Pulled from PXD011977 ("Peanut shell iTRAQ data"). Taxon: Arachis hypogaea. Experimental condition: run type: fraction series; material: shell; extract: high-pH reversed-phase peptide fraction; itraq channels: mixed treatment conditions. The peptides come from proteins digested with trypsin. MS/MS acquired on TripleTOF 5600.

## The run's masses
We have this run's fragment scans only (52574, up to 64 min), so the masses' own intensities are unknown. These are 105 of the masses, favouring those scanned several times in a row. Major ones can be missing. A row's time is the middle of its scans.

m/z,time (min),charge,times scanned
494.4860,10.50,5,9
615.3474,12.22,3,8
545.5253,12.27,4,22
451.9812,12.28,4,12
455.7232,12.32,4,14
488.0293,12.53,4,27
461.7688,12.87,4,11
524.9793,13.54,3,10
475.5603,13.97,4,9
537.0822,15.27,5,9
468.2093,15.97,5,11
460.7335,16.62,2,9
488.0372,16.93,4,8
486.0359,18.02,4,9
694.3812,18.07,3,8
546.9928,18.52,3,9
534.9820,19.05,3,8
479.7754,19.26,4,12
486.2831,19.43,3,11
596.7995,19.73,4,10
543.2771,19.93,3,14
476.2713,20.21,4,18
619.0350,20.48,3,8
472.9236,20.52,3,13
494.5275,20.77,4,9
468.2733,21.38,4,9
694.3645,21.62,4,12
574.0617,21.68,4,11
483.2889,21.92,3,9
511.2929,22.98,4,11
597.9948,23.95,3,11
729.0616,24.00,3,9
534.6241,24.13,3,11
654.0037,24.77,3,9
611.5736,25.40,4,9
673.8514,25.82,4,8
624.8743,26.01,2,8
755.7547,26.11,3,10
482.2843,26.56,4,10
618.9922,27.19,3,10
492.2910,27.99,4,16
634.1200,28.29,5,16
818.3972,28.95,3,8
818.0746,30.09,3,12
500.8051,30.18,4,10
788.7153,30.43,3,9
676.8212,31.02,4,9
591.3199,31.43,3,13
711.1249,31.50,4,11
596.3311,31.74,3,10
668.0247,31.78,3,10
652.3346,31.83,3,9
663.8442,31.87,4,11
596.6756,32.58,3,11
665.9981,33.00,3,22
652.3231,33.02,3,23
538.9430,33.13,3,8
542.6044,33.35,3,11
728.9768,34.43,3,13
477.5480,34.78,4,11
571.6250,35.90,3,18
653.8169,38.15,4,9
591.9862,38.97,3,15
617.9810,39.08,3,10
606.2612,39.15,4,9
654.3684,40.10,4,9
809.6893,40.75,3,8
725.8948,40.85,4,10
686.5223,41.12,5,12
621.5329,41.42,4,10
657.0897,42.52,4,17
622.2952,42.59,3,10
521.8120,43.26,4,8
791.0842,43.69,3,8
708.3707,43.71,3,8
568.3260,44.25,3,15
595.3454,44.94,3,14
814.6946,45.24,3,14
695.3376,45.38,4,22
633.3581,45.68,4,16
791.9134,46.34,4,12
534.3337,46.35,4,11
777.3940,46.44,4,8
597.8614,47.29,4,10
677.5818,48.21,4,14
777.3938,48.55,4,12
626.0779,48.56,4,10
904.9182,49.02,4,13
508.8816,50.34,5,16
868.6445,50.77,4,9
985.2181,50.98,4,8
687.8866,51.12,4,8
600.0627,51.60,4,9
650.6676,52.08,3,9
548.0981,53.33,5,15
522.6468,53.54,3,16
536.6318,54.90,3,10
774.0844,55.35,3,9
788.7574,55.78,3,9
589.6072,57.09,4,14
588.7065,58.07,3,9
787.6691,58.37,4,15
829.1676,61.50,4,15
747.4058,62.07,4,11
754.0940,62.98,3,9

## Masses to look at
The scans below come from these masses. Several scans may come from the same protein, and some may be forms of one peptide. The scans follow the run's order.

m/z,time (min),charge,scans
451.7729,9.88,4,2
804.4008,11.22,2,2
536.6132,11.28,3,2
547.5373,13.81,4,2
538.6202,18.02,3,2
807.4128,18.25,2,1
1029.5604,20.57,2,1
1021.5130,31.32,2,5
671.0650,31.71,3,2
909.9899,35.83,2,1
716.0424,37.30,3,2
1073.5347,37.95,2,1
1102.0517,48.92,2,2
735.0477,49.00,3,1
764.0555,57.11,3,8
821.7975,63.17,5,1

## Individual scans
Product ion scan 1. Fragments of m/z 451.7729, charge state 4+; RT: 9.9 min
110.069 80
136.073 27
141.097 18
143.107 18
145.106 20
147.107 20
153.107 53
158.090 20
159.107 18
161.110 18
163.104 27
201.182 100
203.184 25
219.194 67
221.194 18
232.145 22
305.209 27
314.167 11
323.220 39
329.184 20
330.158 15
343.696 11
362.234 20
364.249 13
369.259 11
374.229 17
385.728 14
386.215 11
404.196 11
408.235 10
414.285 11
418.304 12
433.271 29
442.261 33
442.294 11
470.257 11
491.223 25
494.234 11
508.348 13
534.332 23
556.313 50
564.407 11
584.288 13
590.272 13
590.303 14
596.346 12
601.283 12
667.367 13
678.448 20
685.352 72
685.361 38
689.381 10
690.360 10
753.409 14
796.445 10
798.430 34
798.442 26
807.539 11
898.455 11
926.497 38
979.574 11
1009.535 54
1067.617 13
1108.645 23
First choice: [+304.2054]-HNEIQTVNIK[+304.2054]
Confidence: almost certain
Not ruled out: -
From: Coatomer subunit beta' (Ahy_A07g037365, A0A445CII9)
Marked peaks:
y2 +IK[+304.2054]	564.407
y3 +N	678.448
b2 +[+304.2054]-HN	556.313
b3 +E	685.361
b4 +I	798.442
b5 +Q	926.497
b6-H2O	1009.535
a1	414.285
int QTV	329.184
H immonium	110.069

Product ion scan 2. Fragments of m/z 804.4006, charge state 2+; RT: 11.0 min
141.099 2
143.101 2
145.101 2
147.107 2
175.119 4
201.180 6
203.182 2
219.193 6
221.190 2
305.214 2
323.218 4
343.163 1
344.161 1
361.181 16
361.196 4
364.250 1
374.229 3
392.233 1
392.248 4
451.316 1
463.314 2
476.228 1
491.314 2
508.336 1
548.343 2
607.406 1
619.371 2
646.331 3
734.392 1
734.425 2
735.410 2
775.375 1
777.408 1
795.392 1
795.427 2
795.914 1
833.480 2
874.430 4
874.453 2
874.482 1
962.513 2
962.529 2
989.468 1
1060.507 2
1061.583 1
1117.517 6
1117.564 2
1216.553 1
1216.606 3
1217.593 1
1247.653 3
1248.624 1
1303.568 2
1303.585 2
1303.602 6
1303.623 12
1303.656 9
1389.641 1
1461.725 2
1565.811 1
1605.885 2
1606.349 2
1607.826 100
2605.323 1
First choice: [+304.2054]-SVGADVEVADGER
Confidence: almost certain
Not ruled out: -
From: Coatomer subunit beta' (Ahy_A07g037365, A0A445CII9)
Marked peaks:
y1 +R	175.119
y3 +GE	361.181
y8	874.430
y9 +D	989.468
y10 +A	1060.507
y11 +G	1117.517
b1 +[+304.2054]-S	392.248
b2 +V	491.314
b3 +G	548.343
b4 +A	619.371
b5 +D	734.392
b6 +V	833.480
b7 +E	962.513
b8 +V	1061.583
b10 +AD	1247.653
y3-NH3	344.161
a1	364.250
a2	463.314
precursor-H2O²⁺	795.392
precursor-NH3²⁺	795.914
precursor	1607.826
int VGAD	343.163
cleaved tag	305.214

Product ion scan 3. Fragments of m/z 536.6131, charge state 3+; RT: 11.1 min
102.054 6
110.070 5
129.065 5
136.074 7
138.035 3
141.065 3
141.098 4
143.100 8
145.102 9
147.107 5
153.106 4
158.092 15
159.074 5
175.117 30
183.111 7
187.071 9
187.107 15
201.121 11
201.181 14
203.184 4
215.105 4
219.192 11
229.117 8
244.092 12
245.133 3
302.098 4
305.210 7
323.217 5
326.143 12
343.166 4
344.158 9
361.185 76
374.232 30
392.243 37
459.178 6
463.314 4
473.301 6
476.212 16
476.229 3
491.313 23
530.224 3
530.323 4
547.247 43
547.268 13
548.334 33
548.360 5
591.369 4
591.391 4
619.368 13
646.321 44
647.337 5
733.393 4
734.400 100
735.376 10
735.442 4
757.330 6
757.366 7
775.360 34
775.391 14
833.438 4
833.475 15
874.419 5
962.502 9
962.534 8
Same neutral mass as scan 2, in a different charge state and at about the same time. The peaks in common include that scan's b3, b4, b5, b6, b7, y1, y3 and y8.
First choice: [+304.2054]-SVGADVEVADGER
Confidence: almost certain
Not ruled out: -
From: Coatomer subunit beta' (Ahy_A07g037365, A0A445CII9)
Marked peaks:
y1 +R	175.117
y3 +GE	361.185
y4 +D	476.212
y5 +A	547.247
y6 +V	646.321
y7 +E	775.360
y8 +V	874.419
b1 +[+304.2054]-S	392.243
b2 +V	491.313
b3 +G	548.334
b4 +A	619.368
b5 +D	734.400
b6 +V	833.475
b7 +E	962.502
y1-NH3	158.092
y3-H2O	343.166
y3-NH3	344.158
y4-NH3	459.178
y5-NH3	530.224
b2-H2O	473.301
b3-H2O	530.323
a2	463.314
int GA	129.065
int AD	187.071
int DV-CO	187.107
int DV	215.105
int VE	229.117
int GAD	244.092
int DGE	302.098
E immonium	102.054

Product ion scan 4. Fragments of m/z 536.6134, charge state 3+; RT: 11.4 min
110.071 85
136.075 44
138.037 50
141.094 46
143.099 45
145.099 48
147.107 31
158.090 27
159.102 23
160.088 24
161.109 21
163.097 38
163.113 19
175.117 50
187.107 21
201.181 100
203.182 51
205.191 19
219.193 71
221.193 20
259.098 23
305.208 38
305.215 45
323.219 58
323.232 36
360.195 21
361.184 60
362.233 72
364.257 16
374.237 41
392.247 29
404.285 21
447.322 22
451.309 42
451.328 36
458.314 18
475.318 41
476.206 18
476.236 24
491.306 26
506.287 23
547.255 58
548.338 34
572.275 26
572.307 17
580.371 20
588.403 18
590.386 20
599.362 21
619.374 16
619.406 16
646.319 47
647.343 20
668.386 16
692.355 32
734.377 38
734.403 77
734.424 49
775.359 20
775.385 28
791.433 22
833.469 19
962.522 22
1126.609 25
Same precursor as scan 3 and at about the same time. The peaks in common include scan 3's b6, b7, y1, y3, y4, y5, y6 and y7.
First choice: [+304.2054]-SVGADVEVADGER
Confidence: almost certain
Not ruled out: -
From: Coatomer subunit beta' (Ahy_A07g037365, A0A445CII9)
Marked peaks:
y1 +R	175.117
y3 +GE	361.184
y4 +D	476.206
y5 +A	547.255
y6 +V	646.319
y7 +E	775.359
b1 +[+304.2054]-S	392.247
b3 +VG	548.338
b4 +A	619.374
b5 +D	734.403
b6 +V	833.469
b7 +E	962.522
y1-NH3	158.090
a1	364.257
cleaved tag	305.215

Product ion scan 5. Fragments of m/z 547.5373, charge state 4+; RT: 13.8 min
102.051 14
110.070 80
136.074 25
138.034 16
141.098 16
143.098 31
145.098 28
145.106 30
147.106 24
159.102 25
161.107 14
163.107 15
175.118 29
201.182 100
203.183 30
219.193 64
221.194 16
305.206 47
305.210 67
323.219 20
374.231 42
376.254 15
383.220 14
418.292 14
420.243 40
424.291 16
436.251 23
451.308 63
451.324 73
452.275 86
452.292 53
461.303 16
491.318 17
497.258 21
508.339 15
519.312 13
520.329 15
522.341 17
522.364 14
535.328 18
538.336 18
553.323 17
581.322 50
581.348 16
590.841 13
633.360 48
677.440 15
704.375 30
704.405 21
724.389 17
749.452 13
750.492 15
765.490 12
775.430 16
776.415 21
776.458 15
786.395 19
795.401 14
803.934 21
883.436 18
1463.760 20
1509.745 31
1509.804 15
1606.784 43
First choice: [+304.2054]-FEPSAQLRDDVQNHAR
Confidence: highly likely
Not ruled out: -
From: NEDD8-activating enzyme E1 catalytic subunit (Ahy_B04g069408, A0A444ZCH9)
Marked peaks:
y1 +R	175.118
y3 +HA	383.220
y4 +N	497.258
y6 +VQ	724.389
y13	1509.745
y14 +P	1606.784
b1 +[+304.2054]-F	452.275
b2 +E	581.322
b10	1463.760
y14-NH3²⁺	795.401
a1	424.291
a2	553.323
H immonium	110.070
cleaved tag	305.210

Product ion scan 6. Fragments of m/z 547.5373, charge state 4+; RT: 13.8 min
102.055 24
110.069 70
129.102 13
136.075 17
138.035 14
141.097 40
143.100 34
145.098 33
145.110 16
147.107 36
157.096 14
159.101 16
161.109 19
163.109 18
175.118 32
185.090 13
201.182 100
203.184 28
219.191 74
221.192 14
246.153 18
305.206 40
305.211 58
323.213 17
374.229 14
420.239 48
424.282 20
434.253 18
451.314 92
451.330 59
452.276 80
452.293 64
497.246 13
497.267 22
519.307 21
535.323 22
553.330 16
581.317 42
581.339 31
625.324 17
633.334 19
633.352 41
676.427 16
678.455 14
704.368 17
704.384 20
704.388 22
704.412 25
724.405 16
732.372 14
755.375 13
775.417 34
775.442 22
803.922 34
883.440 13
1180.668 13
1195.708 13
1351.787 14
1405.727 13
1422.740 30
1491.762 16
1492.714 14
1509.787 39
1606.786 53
Same precursor as scan 5 and at about the same time. The peaks in common include that scan's b1, b2, y1, y4 and y14.
First choice: [+304.2054]-FEPSAQLRDDVQNHAR
Confidence: almost certain
Not ruled out: -
From: NEDD8-activating enzyme E1 catalytic subunit (Ahy_B04g069408, A0A444ZCH9)
Marked peaks:
y1 +R	175.118
y2 +A	246.153
y4 +NH	497.267
y5 +Q	625.324
y12	1422.740
y13²⁺ +S	755.375
y14 +P	1606.786
y14²⁺	803.922
b1 +[+304.2054]-F	452.276
b2 +E	581.317
b10²⁺	732.372
y13-H2O	1491.762
y13-NH3	1492.714
a1	424.282
a2	553.330
E immonium	102.055
H immonium	110.069
cleaved tag	305.211

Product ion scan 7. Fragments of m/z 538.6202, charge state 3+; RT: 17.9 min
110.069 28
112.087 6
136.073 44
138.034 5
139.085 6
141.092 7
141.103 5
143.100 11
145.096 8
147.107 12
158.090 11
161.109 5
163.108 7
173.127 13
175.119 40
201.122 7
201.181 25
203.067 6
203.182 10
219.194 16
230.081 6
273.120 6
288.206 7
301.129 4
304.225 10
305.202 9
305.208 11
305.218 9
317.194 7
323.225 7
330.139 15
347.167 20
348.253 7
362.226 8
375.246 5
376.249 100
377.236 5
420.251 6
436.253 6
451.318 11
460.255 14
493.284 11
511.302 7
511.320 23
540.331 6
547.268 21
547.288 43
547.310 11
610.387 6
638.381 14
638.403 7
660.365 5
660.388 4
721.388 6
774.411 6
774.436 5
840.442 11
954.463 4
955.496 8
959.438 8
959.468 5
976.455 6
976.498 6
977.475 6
First choice: [+304.2054]-AYVSN[+0.9840]NLSLGDR
Confidence: more likely than not
Not ruled out: [+304.2054]-AYVSNNLSLGDR with an M+1 precursor [less likely]
The extra dalton could be deamidation or an isotope peak.
From: Eukaryotic translation initiation factor 3 subunit F (Ahy_A10g049714, A0A444X2Q0)
Marked peaks (first sequence):
y1 +R	175.119
y3 +GD	347.167
y4 +L	460.255
y5 +S	547.288
y6 +L	660.365
y7 +N	774.411
y9 +SN[+0.9840]	976.455
b1 +[+304.2054]-A	376.249
b3 +YV	638.381
b5 +SN[+0.9840]	840.442
y1-NH3	158.090
y2-NH3	273.120
y3-NH3	330.139
y9-NH3	959.438
a1	348.253
a2	511.320
a3	610.387
int LS-CO	173.127
int LS	201.122
int SN[+0.9840]	203.067
R-NH3 immonium	112.087
Y immonium	136.073

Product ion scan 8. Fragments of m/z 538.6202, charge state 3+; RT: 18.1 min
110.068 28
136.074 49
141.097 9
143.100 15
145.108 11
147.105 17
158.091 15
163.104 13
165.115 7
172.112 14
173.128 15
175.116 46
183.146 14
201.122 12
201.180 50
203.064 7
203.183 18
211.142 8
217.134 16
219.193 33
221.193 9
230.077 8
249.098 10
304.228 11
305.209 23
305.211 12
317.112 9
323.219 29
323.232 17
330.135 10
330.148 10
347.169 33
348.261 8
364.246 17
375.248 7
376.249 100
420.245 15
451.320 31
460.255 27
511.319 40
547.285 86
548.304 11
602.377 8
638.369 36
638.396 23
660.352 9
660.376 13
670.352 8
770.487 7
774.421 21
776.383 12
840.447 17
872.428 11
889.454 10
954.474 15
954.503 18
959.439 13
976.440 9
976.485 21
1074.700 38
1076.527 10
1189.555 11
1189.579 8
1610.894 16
First choice: [+304.2054]-AYVSN[+0.9840]NLSLGDR
Confidence: almost certain
Not ruled out: -
From: Eukaryotic translation initiation factor 3 subunit F (Ahy_A10g049714, A0A444X2Q0)
Marked peaks:
y1 +R	175.116
y3 +GD	347.169
y4 +L	460.255
y5 +S	547.285
y6 +L	660.376
y7 +N	774.421
y8 +N[+0.9840]	889.454
y9 +S	976.485
b1 +[+304.2054]-A	376.249
b3 +YV	638.369
b5 +SN[+0.9840]	840.447
b6 +N	954.474
y1-NH3	158.091
y3-NH3	330.135
y8-NH3	872.428
y9-NH3	959.439
a1	348.261
a2	511.319
int N[+0.9840]N	230.077
int SN[+0.9840]N	317.112
Y immonium	136.074

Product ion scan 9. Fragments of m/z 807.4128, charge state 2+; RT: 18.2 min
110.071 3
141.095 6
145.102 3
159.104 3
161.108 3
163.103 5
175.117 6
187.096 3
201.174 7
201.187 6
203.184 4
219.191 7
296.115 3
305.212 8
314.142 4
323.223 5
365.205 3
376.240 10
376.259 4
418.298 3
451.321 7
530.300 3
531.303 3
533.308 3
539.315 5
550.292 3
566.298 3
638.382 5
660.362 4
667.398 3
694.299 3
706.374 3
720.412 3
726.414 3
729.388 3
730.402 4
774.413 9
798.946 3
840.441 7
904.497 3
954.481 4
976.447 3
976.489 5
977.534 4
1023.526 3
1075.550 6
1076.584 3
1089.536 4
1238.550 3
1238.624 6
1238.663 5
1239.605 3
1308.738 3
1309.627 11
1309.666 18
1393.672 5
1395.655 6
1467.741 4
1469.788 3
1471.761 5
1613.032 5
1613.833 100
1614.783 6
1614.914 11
Same neutral mass as scan 8, at another charge and at about the same time. The peaks in common include that scan's b3, b5, b6, y1, y6 and y7.
First choice: [+304.2054]-AYVSN[+0.9840]NLSLGDR
Confidence: about even
Not ruled out: -
From: Eukaryotic translation initiation factor 3 subunit F (Ahy_A10g049714, A0A444X2Q0), if the peptide is right
Marked peaks:
y1 +R	175.117
y6	660.362
y7 +N	774.413
y10 +VSN[+0.9840]	1075.550
y11 +Y	1238.624
b2 +[+304.2054]-AY	539.315
b3 +V	638.382
b5 +SN[+0.9840]	840.441
b6 +N	954.481
cleaved tag	305.212

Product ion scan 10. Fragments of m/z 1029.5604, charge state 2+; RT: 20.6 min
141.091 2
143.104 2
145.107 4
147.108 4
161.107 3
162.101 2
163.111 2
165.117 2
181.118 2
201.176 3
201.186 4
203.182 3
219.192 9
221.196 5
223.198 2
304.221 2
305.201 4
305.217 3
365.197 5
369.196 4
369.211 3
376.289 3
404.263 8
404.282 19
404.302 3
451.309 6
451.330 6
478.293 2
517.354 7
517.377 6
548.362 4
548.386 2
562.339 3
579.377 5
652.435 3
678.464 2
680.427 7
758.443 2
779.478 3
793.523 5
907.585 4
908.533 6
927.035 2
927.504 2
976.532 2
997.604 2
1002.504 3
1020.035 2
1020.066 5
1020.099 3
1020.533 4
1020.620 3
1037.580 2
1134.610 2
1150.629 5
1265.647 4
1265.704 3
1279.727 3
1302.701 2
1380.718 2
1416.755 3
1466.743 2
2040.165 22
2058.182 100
First choice: [+304.2054]-VIYLDENQTVQK[+304.2054]
Confidence: almost certain
Not ruled out: -
From: SLH domain-containing protein (Ahy_B05g076562, A0A444Z3W4)
Marked peaks:
y1 +K[+304.2054]	451.309
y2 +Q	579.377
y4 +TV	779.478
y7 +ENQ	1150.629
y8 +D	1265.647
b1 +[+304.2054]-V	404.282
b2 +I	517.354
b3 +Y	680.427
b4 +L	793.523
b5 +D	908.533
b6 +E	1037.580
b9 +NQT	1380.718
y2-NH3	562.339
b7-NH3	1134.610
a1	376.289
a3	652.435

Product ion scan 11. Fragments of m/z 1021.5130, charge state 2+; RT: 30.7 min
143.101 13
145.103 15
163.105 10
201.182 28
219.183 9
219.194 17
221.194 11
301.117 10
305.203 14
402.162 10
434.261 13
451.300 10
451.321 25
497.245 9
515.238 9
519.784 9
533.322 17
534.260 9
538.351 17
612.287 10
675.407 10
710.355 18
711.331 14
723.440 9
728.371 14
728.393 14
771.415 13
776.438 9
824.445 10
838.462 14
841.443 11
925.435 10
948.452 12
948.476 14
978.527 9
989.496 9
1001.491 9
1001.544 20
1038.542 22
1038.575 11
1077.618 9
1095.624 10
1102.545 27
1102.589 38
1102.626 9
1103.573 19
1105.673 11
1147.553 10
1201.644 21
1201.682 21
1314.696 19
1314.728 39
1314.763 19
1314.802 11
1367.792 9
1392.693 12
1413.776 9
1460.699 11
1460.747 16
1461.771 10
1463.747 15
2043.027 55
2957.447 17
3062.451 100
First choice: [+304.2054]-EFC[+57.0215]IALYLMERHR
Confidence: more likely than not
Not ruled out: -
From: Uncharacterized protein (Ahy_B07g088960, A0A444YG39), if the peptide is right
Marked peaks:
y5	728.371
y6 +L	841.443
y11	1461.771
b1 +[+304.2054]-E	434.261
b6	1038.575
b7 +Y	1201.644
b8 +L	1314.728
y5-H2O	710.355
y5-NH3	711.331
y6-NH3	824.445

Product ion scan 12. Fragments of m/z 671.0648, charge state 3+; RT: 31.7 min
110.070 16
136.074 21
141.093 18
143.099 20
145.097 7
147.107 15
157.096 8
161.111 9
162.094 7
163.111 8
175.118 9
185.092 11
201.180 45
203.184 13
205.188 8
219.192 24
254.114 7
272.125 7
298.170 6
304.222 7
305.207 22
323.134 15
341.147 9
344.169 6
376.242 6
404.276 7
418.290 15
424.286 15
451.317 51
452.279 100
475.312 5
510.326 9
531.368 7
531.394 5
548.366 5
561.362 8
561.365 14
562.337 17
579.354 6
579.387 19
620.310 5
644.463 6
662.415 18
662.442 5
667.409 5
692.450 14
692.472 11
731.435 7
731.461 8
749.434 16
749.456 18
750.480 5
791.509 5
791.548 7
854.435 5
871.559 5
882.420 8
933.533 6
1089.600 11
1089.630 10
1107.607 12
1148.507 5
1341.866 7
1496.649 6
First choice: [+304.2054]-FPLSPSSSLVIQK[+304.2054]
Confidence: almost certain
Not ruled out: -
From: Macro domain-containing protein (Ahy_A10g048727, A0A445B5R3)
Marked peaks:
y1 +K[+304.2054]	451.317
y2 +Q	579.387
y3 +I	692.450
b1 +[+304.2054]-F	452.279
b3 +PL	662.415
b4 +S	749.456
b6 +PS	933.533
b8 +SS	1107.607
y2-H2O	561.365
b4-H2O	731.435
b8-H2O	1089.600
a1	424.286
int SPS-H2O	254.114
int SPS	272.125

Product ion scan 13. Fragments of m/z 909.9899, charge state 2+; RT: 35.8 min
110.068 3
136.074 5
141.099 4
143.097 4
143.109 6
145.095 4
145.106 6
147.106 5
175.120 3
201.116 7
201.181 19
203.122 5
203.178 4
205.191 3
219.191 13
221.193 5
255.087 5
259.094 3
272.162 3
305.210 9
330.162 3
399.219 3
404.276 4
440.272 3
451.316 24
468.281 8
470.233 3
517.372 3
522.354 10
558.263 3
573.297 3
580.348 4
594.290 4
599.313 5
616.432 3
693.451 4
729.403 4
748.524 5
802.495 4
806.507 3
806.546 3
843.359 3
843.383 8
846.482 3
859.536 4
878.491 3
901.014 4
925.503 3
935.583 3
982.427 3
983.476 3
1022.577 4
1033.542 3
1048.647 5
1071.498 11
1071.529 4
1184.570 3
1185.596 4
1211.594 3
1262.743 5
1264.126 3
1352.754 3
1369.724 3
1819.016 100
First choice: [+304.2054]-YMEDIDLIAK[+304.2054]
Confidence: almost certain
Not ruled out: -
From: Beta-glucosidase (Ahy_B08g090291, A0A444XZY0)
Marked peaks:
y1 +K[+304.2054]	451.316
y2 +A	522.354
y4 +LI	748.524
b1 +[+304.2054]-Y	468.281
b2 +M	599.313
b4 +ED	843.383
b6 +ID	1071.498
b7 +L	1184.570
a1	440.272
precursor-H2O²⁺	901.014
precursor	1819.016
Y immonium	136.074
cleaved tag	305.210

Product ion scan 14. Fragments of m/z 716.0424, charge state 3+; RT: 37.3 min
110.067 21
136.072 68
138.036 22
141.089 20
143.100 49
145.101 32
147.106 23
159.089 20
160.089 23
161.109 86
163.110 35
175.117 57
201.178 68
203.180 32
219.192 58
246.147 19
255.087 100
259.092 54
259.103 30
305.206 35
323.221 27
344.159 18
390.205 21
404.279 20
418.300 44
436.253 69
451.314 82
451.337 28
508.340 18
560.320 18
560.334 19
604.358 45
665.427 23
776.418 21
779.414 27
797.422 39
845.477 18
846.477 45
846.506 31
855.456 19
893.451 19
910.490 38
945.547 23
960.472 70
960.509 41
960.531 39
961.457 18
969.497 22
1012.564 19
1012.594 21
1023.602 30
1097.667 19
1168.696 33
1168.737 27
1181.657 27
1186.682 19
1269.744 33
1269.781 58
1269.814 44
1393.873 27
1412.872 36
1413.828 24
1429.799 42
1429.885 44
First choice: [+304.2054]-MPYTLLYPSSEGGLTGR
Confidence: highly likely
Not ruled out: -
From: Lipoxygenase (Ahy_B09g096557, A0A444XLJ3)
Marked peaks:
y1 +R	175.117
y6	560.320
y10	960.472
b1 +[+304.2054]-M	436.253
b4 +PYT	797.422
b5 +L	910.490
b6 +L	1023.602
b4-H2O	779.414

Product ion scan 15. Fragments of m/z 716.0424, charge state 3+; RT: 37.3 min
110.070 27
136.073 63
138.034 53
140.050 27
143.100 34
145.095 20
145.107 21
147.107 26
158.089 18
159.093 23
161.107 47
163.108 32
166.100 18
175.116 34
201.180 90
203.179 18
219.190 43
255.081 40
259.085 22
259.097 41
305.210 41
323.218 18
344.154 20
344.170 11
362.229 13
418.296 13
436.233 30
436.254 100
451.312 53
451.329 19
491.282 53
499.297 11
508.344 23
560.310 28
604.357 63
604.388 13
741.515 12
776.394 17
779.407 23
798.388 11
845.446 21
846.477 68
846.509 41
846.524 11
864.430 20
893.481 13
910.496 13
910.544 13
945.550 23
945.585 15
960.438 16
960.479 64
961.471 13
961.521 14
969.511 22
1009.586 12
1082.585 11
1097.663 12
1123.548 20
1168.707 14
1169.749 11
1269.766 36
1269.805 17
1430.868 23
The same precursor as scan 14 and at about the same time. The peaks in common include scan 14's b1, b5, y1, y6 and y10.
First choice: [+304.2054]-MPYTLLYPSSEGGLTGR
Confidence: highly likely
Not ruled out: -
From: Lipoxygenase (Ahy_B09g096557, A0A444XLJ3)
Marked peaks:
y1 +R	175.116
y6	560.310
y8 +SE	776.394
y10 +PS	960.479
y11 +Y	1123.548
b1 +[+304.2054]-M	436.254
b5	910.496
b4-H2O	779.407
Y immonium	136.073

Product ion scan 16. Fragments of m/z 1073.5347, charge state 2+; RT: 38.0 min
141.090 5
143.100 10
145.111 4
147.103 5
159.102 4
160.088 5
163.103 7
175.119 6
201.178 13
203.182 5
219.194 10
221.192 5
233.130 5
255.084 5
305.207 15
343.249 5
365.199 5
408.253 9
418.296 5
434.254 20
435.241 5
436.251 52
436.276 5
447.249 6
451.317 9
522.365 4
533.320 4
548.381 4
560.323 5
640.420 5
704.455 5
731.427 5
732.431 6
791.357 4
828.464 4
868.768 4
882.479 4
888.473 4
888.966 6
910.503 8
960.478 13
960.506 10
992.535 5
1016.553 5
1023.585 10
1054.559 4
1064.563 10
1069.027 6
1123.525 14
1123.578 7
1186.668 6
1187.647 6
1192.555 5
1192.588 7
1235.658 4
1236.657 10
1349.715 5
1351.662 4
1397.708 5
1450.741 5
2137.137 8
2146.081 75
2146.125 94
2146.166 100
The same neutral mass as scan 14, in a different charge state. Shared peaks include scan 14's b1, b5, b6, y1, y6 and y10.
First choice: [+304.2054]-MPYTLLYPSSEGGLTGR
Confidence: almost certain
Not ruled out: -
From: Lipoxygenase (Ahy_B09g096557, A0A444XLJ3)
Marked peaks:
y1 +R	175.119
y6	560.323
y10	960.478
y11 +Y	1123.525
y13 +LL	1349.715
y14 +T	1450.741
b1 +[+304.2054]-M	436.251
b5	910.503
b6 +L	1023.585
b7 +Y	1186.668
a1	408.253
precursor-H2O²⁺	1064.563
precursor	2146.125

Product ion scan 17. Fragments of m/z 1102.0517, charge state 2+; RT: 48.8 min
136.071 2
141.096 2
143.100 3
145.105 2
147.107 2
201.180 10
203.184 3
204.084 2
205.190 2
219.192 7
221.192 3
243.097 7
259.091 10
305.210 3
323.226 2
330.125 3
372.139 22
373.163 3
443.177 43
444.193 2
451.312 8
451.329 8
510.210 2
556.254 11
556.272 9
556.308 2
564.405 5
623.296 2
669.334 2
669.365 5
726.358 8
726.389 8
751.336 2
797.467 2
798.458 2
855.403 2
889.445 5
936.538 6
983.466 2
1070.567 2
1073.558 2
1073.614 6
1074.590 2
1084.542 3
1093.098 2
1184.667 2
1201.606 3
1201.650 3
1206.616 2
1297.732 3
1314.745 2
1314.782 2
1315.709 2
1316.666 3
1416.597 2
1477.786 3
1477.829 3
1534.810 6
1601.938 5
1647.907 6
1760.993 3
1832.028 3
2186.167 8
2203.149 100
First choice: [+42.0106]-AEEAILGYLQHNEEIK[+304.2054]
Confidence: almost certain
Not ruled out: -
From: PheRS DNA binding domain-containing protein (Ahy_B03g068108, A0A445A8P6)
Marked peaks:
y1 +K[+304.2054]	451.312
y2 +I	564.405
y5 +NEE	936.538
y7 +QH	1201.650
y8 +L	1314.745
y9 +Y	1477.786
y10 +G	1534.810
y11 +L	1647.907
y12 +I	1760.993
y13 +A	1832.028
b2 +[+42.0106]-AE	243.097
b3 +E	372.139
b4 +A	443.177
b5 +I	556.254
b6 +L	669.334
b7 +G	726.358
b8 +Y	889.445
precursor	2203.149
cleaved tag	305.210

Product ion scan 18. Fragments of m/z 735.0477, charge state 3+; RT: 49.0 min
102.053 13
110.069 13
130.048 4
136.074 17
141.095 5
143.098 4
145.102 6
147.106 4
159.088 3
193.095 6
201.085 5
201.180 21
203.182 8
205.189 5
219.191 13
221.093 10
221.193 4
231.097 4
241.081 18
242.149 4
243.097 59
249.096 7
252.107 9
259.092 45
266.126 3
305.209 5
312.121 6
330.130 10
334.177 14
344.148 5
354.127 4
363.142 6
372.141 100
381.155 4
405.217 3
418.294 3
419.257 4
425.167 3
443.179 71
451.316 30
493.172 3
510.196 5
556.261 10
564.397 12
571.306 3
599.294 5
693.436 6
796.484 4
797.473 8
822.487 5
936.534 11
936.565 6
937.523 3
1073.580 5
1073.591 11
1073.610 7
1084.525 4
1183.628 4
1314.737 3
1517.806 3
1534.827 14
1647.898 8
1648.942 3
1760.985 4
Same neutral mass as scan 17, in a different charge state and at about the same time. Recurring here: that scan's b5, y1, y2, y5, y8, y10, y11 and y12.
First choice: [+42.0106]-AEEAILGYLQHNEEIK[+304.2054]
Confidence: almost certain
Not ruled out: -
From: PheRS DNA binding domain-containing protein (Ahy_B03g068108, A0A445A8P6)
Marked peaks:
y1 +K[+304.2054]	451.316
y2 +I	564.397
y3 +E	693.436
y4 +E	822.487
y5 +N	936.534
y6 +H	1073.591
y8 +LQ	1314.737
y10 +GY	1534.827
y11 +L	1647.898
y12 +I	1760.985
b2 +[+42.0106]-AE	243.097
b3 +E	372.141
b4 +A	443.179
b5 +I	556.261
y7-H2O	1183.628
y10-NH3	1517.806
b3-H2O	354.127
b4-H2O	425.167
a3	344.148
int GY-CO	193.095
int EA	201.085
int GY	221.093
int EE-CO	231.097
int EE-H2O	241.081
int LQ	242.149
int HN	252.107
int EE	259.092
int QH	266.126
int EEA-H2O	312.121
int EEA	330.130
int LGY	334.177
int HNEE	510.196
H immonium	110.069
Y immonium	136.074

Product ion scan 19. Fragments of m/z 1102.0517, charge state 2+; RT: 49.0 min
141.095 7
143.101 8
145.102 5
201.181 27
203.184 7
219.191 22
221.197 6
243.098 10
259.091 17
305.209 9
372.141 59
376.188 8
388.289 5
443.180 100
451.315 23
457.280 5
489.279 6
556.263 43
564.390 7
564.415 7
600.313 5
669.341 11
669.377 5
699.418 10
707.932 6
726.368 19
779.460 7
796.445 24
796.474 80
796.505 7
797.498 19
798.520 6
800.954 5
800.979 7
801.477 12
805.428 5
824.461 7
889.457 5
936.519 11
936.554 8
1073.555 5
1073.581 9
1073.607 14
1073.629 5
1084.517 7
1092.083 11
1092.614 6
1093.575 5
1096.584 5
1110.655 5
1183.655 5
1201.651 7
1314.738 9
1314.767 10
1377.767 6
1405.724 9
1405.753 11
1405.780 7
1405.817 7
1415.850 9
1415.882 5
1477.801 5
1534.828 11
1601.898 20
The same precursor as scan 17 and at about the same time. The peaks in common include scan 17's b6, b7, y1, y5, y7, y8, y9 and y10.
First choice: [+42.0106]-AEEAILGYLQHNEEIK[+304.2054]
Confidence: almost certain
Not ruled out: -
From: PheRS DNA binding domain-containing protein (Ahy_B03g068108, A0A445A8P6)
Marked peaks:
y1 +K[+304.2054]	451.315
y5	936.519
y6 +H	1073.581
y7 +Q	1201.651
y8 +L	1314.738
y9 +Y	1477.801
y10 +G	1534.828
y11²⁺ +L	824.461
b2 +[+42.0106]-AE	243.098
b3 +E	372.141
b4 +A	443.180
b5 +I	556.263
b6 +L	669.341
b7 +G	726.368
y7-H2O	1183.655
precursor-NH3²⁺	1093.575
int EE	259.091

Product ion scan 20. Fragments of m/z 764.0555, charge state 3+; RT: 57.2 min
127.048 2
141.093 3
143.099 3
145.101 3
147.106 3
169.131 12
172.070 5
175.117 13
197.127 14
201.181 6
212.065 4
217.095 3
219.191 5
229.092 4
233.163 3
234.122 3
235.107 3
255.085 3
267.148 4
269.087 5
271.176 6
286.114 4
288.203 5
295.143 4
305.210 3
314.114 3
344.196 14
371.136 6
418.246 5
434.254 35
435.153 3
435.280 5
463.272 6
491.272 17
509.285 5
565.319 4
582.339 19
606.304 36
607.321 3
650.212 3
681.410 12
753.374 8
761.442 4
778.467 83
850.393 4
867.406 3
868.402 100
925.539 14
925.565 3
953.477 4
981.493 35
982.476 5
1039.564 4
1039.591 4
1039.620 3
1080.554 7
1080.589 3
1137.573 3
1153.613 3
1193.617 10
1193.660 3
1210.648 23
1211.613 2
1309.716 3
First choice: no peptide assigned

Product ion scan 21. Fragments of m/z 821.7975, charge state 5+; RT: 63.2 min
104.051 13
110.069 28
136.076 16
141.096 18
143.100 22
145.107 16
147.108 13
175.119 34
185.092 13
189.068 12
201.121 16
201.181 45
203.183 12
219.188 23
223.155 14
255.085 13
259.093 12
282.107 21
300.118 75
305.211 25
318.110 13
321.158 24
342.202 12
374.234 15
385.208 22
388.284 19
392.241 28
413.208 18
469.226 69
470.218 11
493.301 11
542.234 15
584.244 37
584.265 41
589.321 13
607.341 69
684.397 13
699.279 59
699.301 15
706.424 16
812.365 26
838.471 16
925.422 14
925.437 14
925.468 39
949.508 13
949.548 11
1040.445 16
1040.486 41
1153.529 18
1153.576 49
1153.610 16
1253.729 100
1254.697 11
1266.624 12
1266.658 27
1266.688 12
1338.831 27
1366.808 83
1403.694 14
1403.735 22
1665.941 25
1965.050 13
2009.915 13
First choice: [+304.2054]-STNVDK[+304.2054]IPSDLEGMEMSMQHLLDLIDDMYR
Confidence: almost certain
Not ruled out: -
From: Eukaryotic translation initiation factor 3 subunit F (Ahy_A10g049714, A0A444X2Q0)
Marked peaks:
y1 +R	175.119
y3 +MY	469.226
y4 +D	584.244
y5 +D	699.279
y6 +I	812.365
y7 +L	925.437
y8 +D	1040.486
y9 +L	1153.576
y10 +L	1266.624
y11 +H	1403.694
y16	2009.915
b1 +[+304.2054]-S	392.241
b2 +T	493.301
b3 +N	607.341
b6 +VDK[+304.2054]	1253.729
b7 +I	1366.808
b10 +PSD	1665.941
b13 +LEG	1965.050
y2-NH3	321.158
b3-H2O	589.321
int PS	185.092
int GM	189.068
int PSD-H2O	282.107
int PSD	300.118
int EGM	318.110
int LLD	342.202
M immonium	104.051
H immonium	110.069
Y immonium	136.076
cleaved tag	305.211

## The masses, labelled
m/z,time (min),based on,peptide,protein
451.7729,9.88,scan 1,[+304.2054]-HNEIQTVNIK[+304.2054],Coatomer subunit beta' (A0A445CII9)
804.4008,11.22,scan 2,[+304.2054]-SVGADVEVADGER,Coatomer subunit beta' (A0A445CII9)
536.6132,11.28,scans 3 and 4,[+304.2054]-SVGADVEVADGER,Coatomer subunit beta' (A0A445CII9)
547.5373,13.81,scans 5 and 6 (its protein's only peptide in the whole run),[+304.2054]-FEPSAQLRDDVQNHAR,NEDD8-activating enzyme E1 catalytic subunit (A0A444ZCH9) (rests on one peptide)
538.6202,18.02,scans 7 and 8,[+304.2054]-AYVSN[+0.9840]NLSLGDR,Eukaryotic translation initiation factor 3 subunit F (A0A444X2Q0)
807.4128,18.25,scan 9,[+304.2054]-AYVSN[+0.9840]NLSLGDR (uncertain),"Eukaryotic translation initiation factor 3 subunit F (A0A444X2Q0), if the peptide is right"
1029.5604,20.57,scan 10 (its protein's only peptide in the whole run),[+304.2054]-VIYLDENQTVQK[+304.2054],SLH domain-containing protein (A0A444Z3W4) (rests on one peptide)
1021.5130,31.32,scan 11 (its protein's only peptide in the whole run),[+304.2054]-EFC[+57.0215]IALYLMERHR (uncertain),"Uncharacterized protein (A0A444YG39), if the peptide is right (rests on one peptide)"
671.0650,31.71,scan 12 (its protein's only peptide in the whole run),[+304.2054]-FPLSPSSSLVIQK[+304.2054],Macro domain-containing protein (A0A445B5R3) (rests on one peptide)
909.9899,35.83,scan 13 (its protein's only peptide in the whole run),[+304.2054]-YMEDIDLIAK[+304.2054],Beta-glucosidase (A0A444XZY0) (rests on one peptide)
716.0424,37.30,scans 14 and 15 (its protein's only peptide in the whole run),[+304.2054]-MPYTLLYPSSEGGLTGR,Lipoxygenase (A0A444XLJ3) (rests on one peptide)
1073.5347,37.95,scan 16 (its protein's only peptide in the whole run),[+304.2054]-MPYTLLYPSSEGGLTGR,Lipoxygenase (A0A444XLJ3) (rests on one peptide)
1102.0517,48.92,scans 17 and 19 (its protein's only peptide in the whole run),[+42.0106]-AEEAILGYLQHNEEIK[+304.2054],PheRS DNA binding domain-containing protein (A0A445A8P6) (rests on one peptide)
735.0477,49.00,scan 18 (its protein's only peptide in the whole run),[+42.0106]-AEEAILGYLQHNEEIK[+304.2054],PheRS DNA binding domain-containing protein (A0A445A8P6) (rests on one peptide)
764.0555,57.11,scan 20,unassigned,-
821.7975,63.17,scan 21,[+304.2054]-STNVDK[+304.2054]IPSDLEGMEMSMQHLLDLIDDMYR,Eukaryotic translation initiation factor 3 subunit F (A0A444X2Q0)

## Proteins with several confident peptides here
- Scans 1, 2, 3 and 4: 2 peptides of Coatomer subunit beta' (Ahy_A07g037365, A0A445CII9). These scans cover residues 364-386 of its 863 residues.
- Scans 7, 8 and 21: 2 peptides of Eukaryotic translation initiation factor 3 subunit F (Ahy_A10g049714, A0A444X2Q0). These scans cover residues 147-158 and 186-215 of its 288 residues. Scan 9 may belong here too.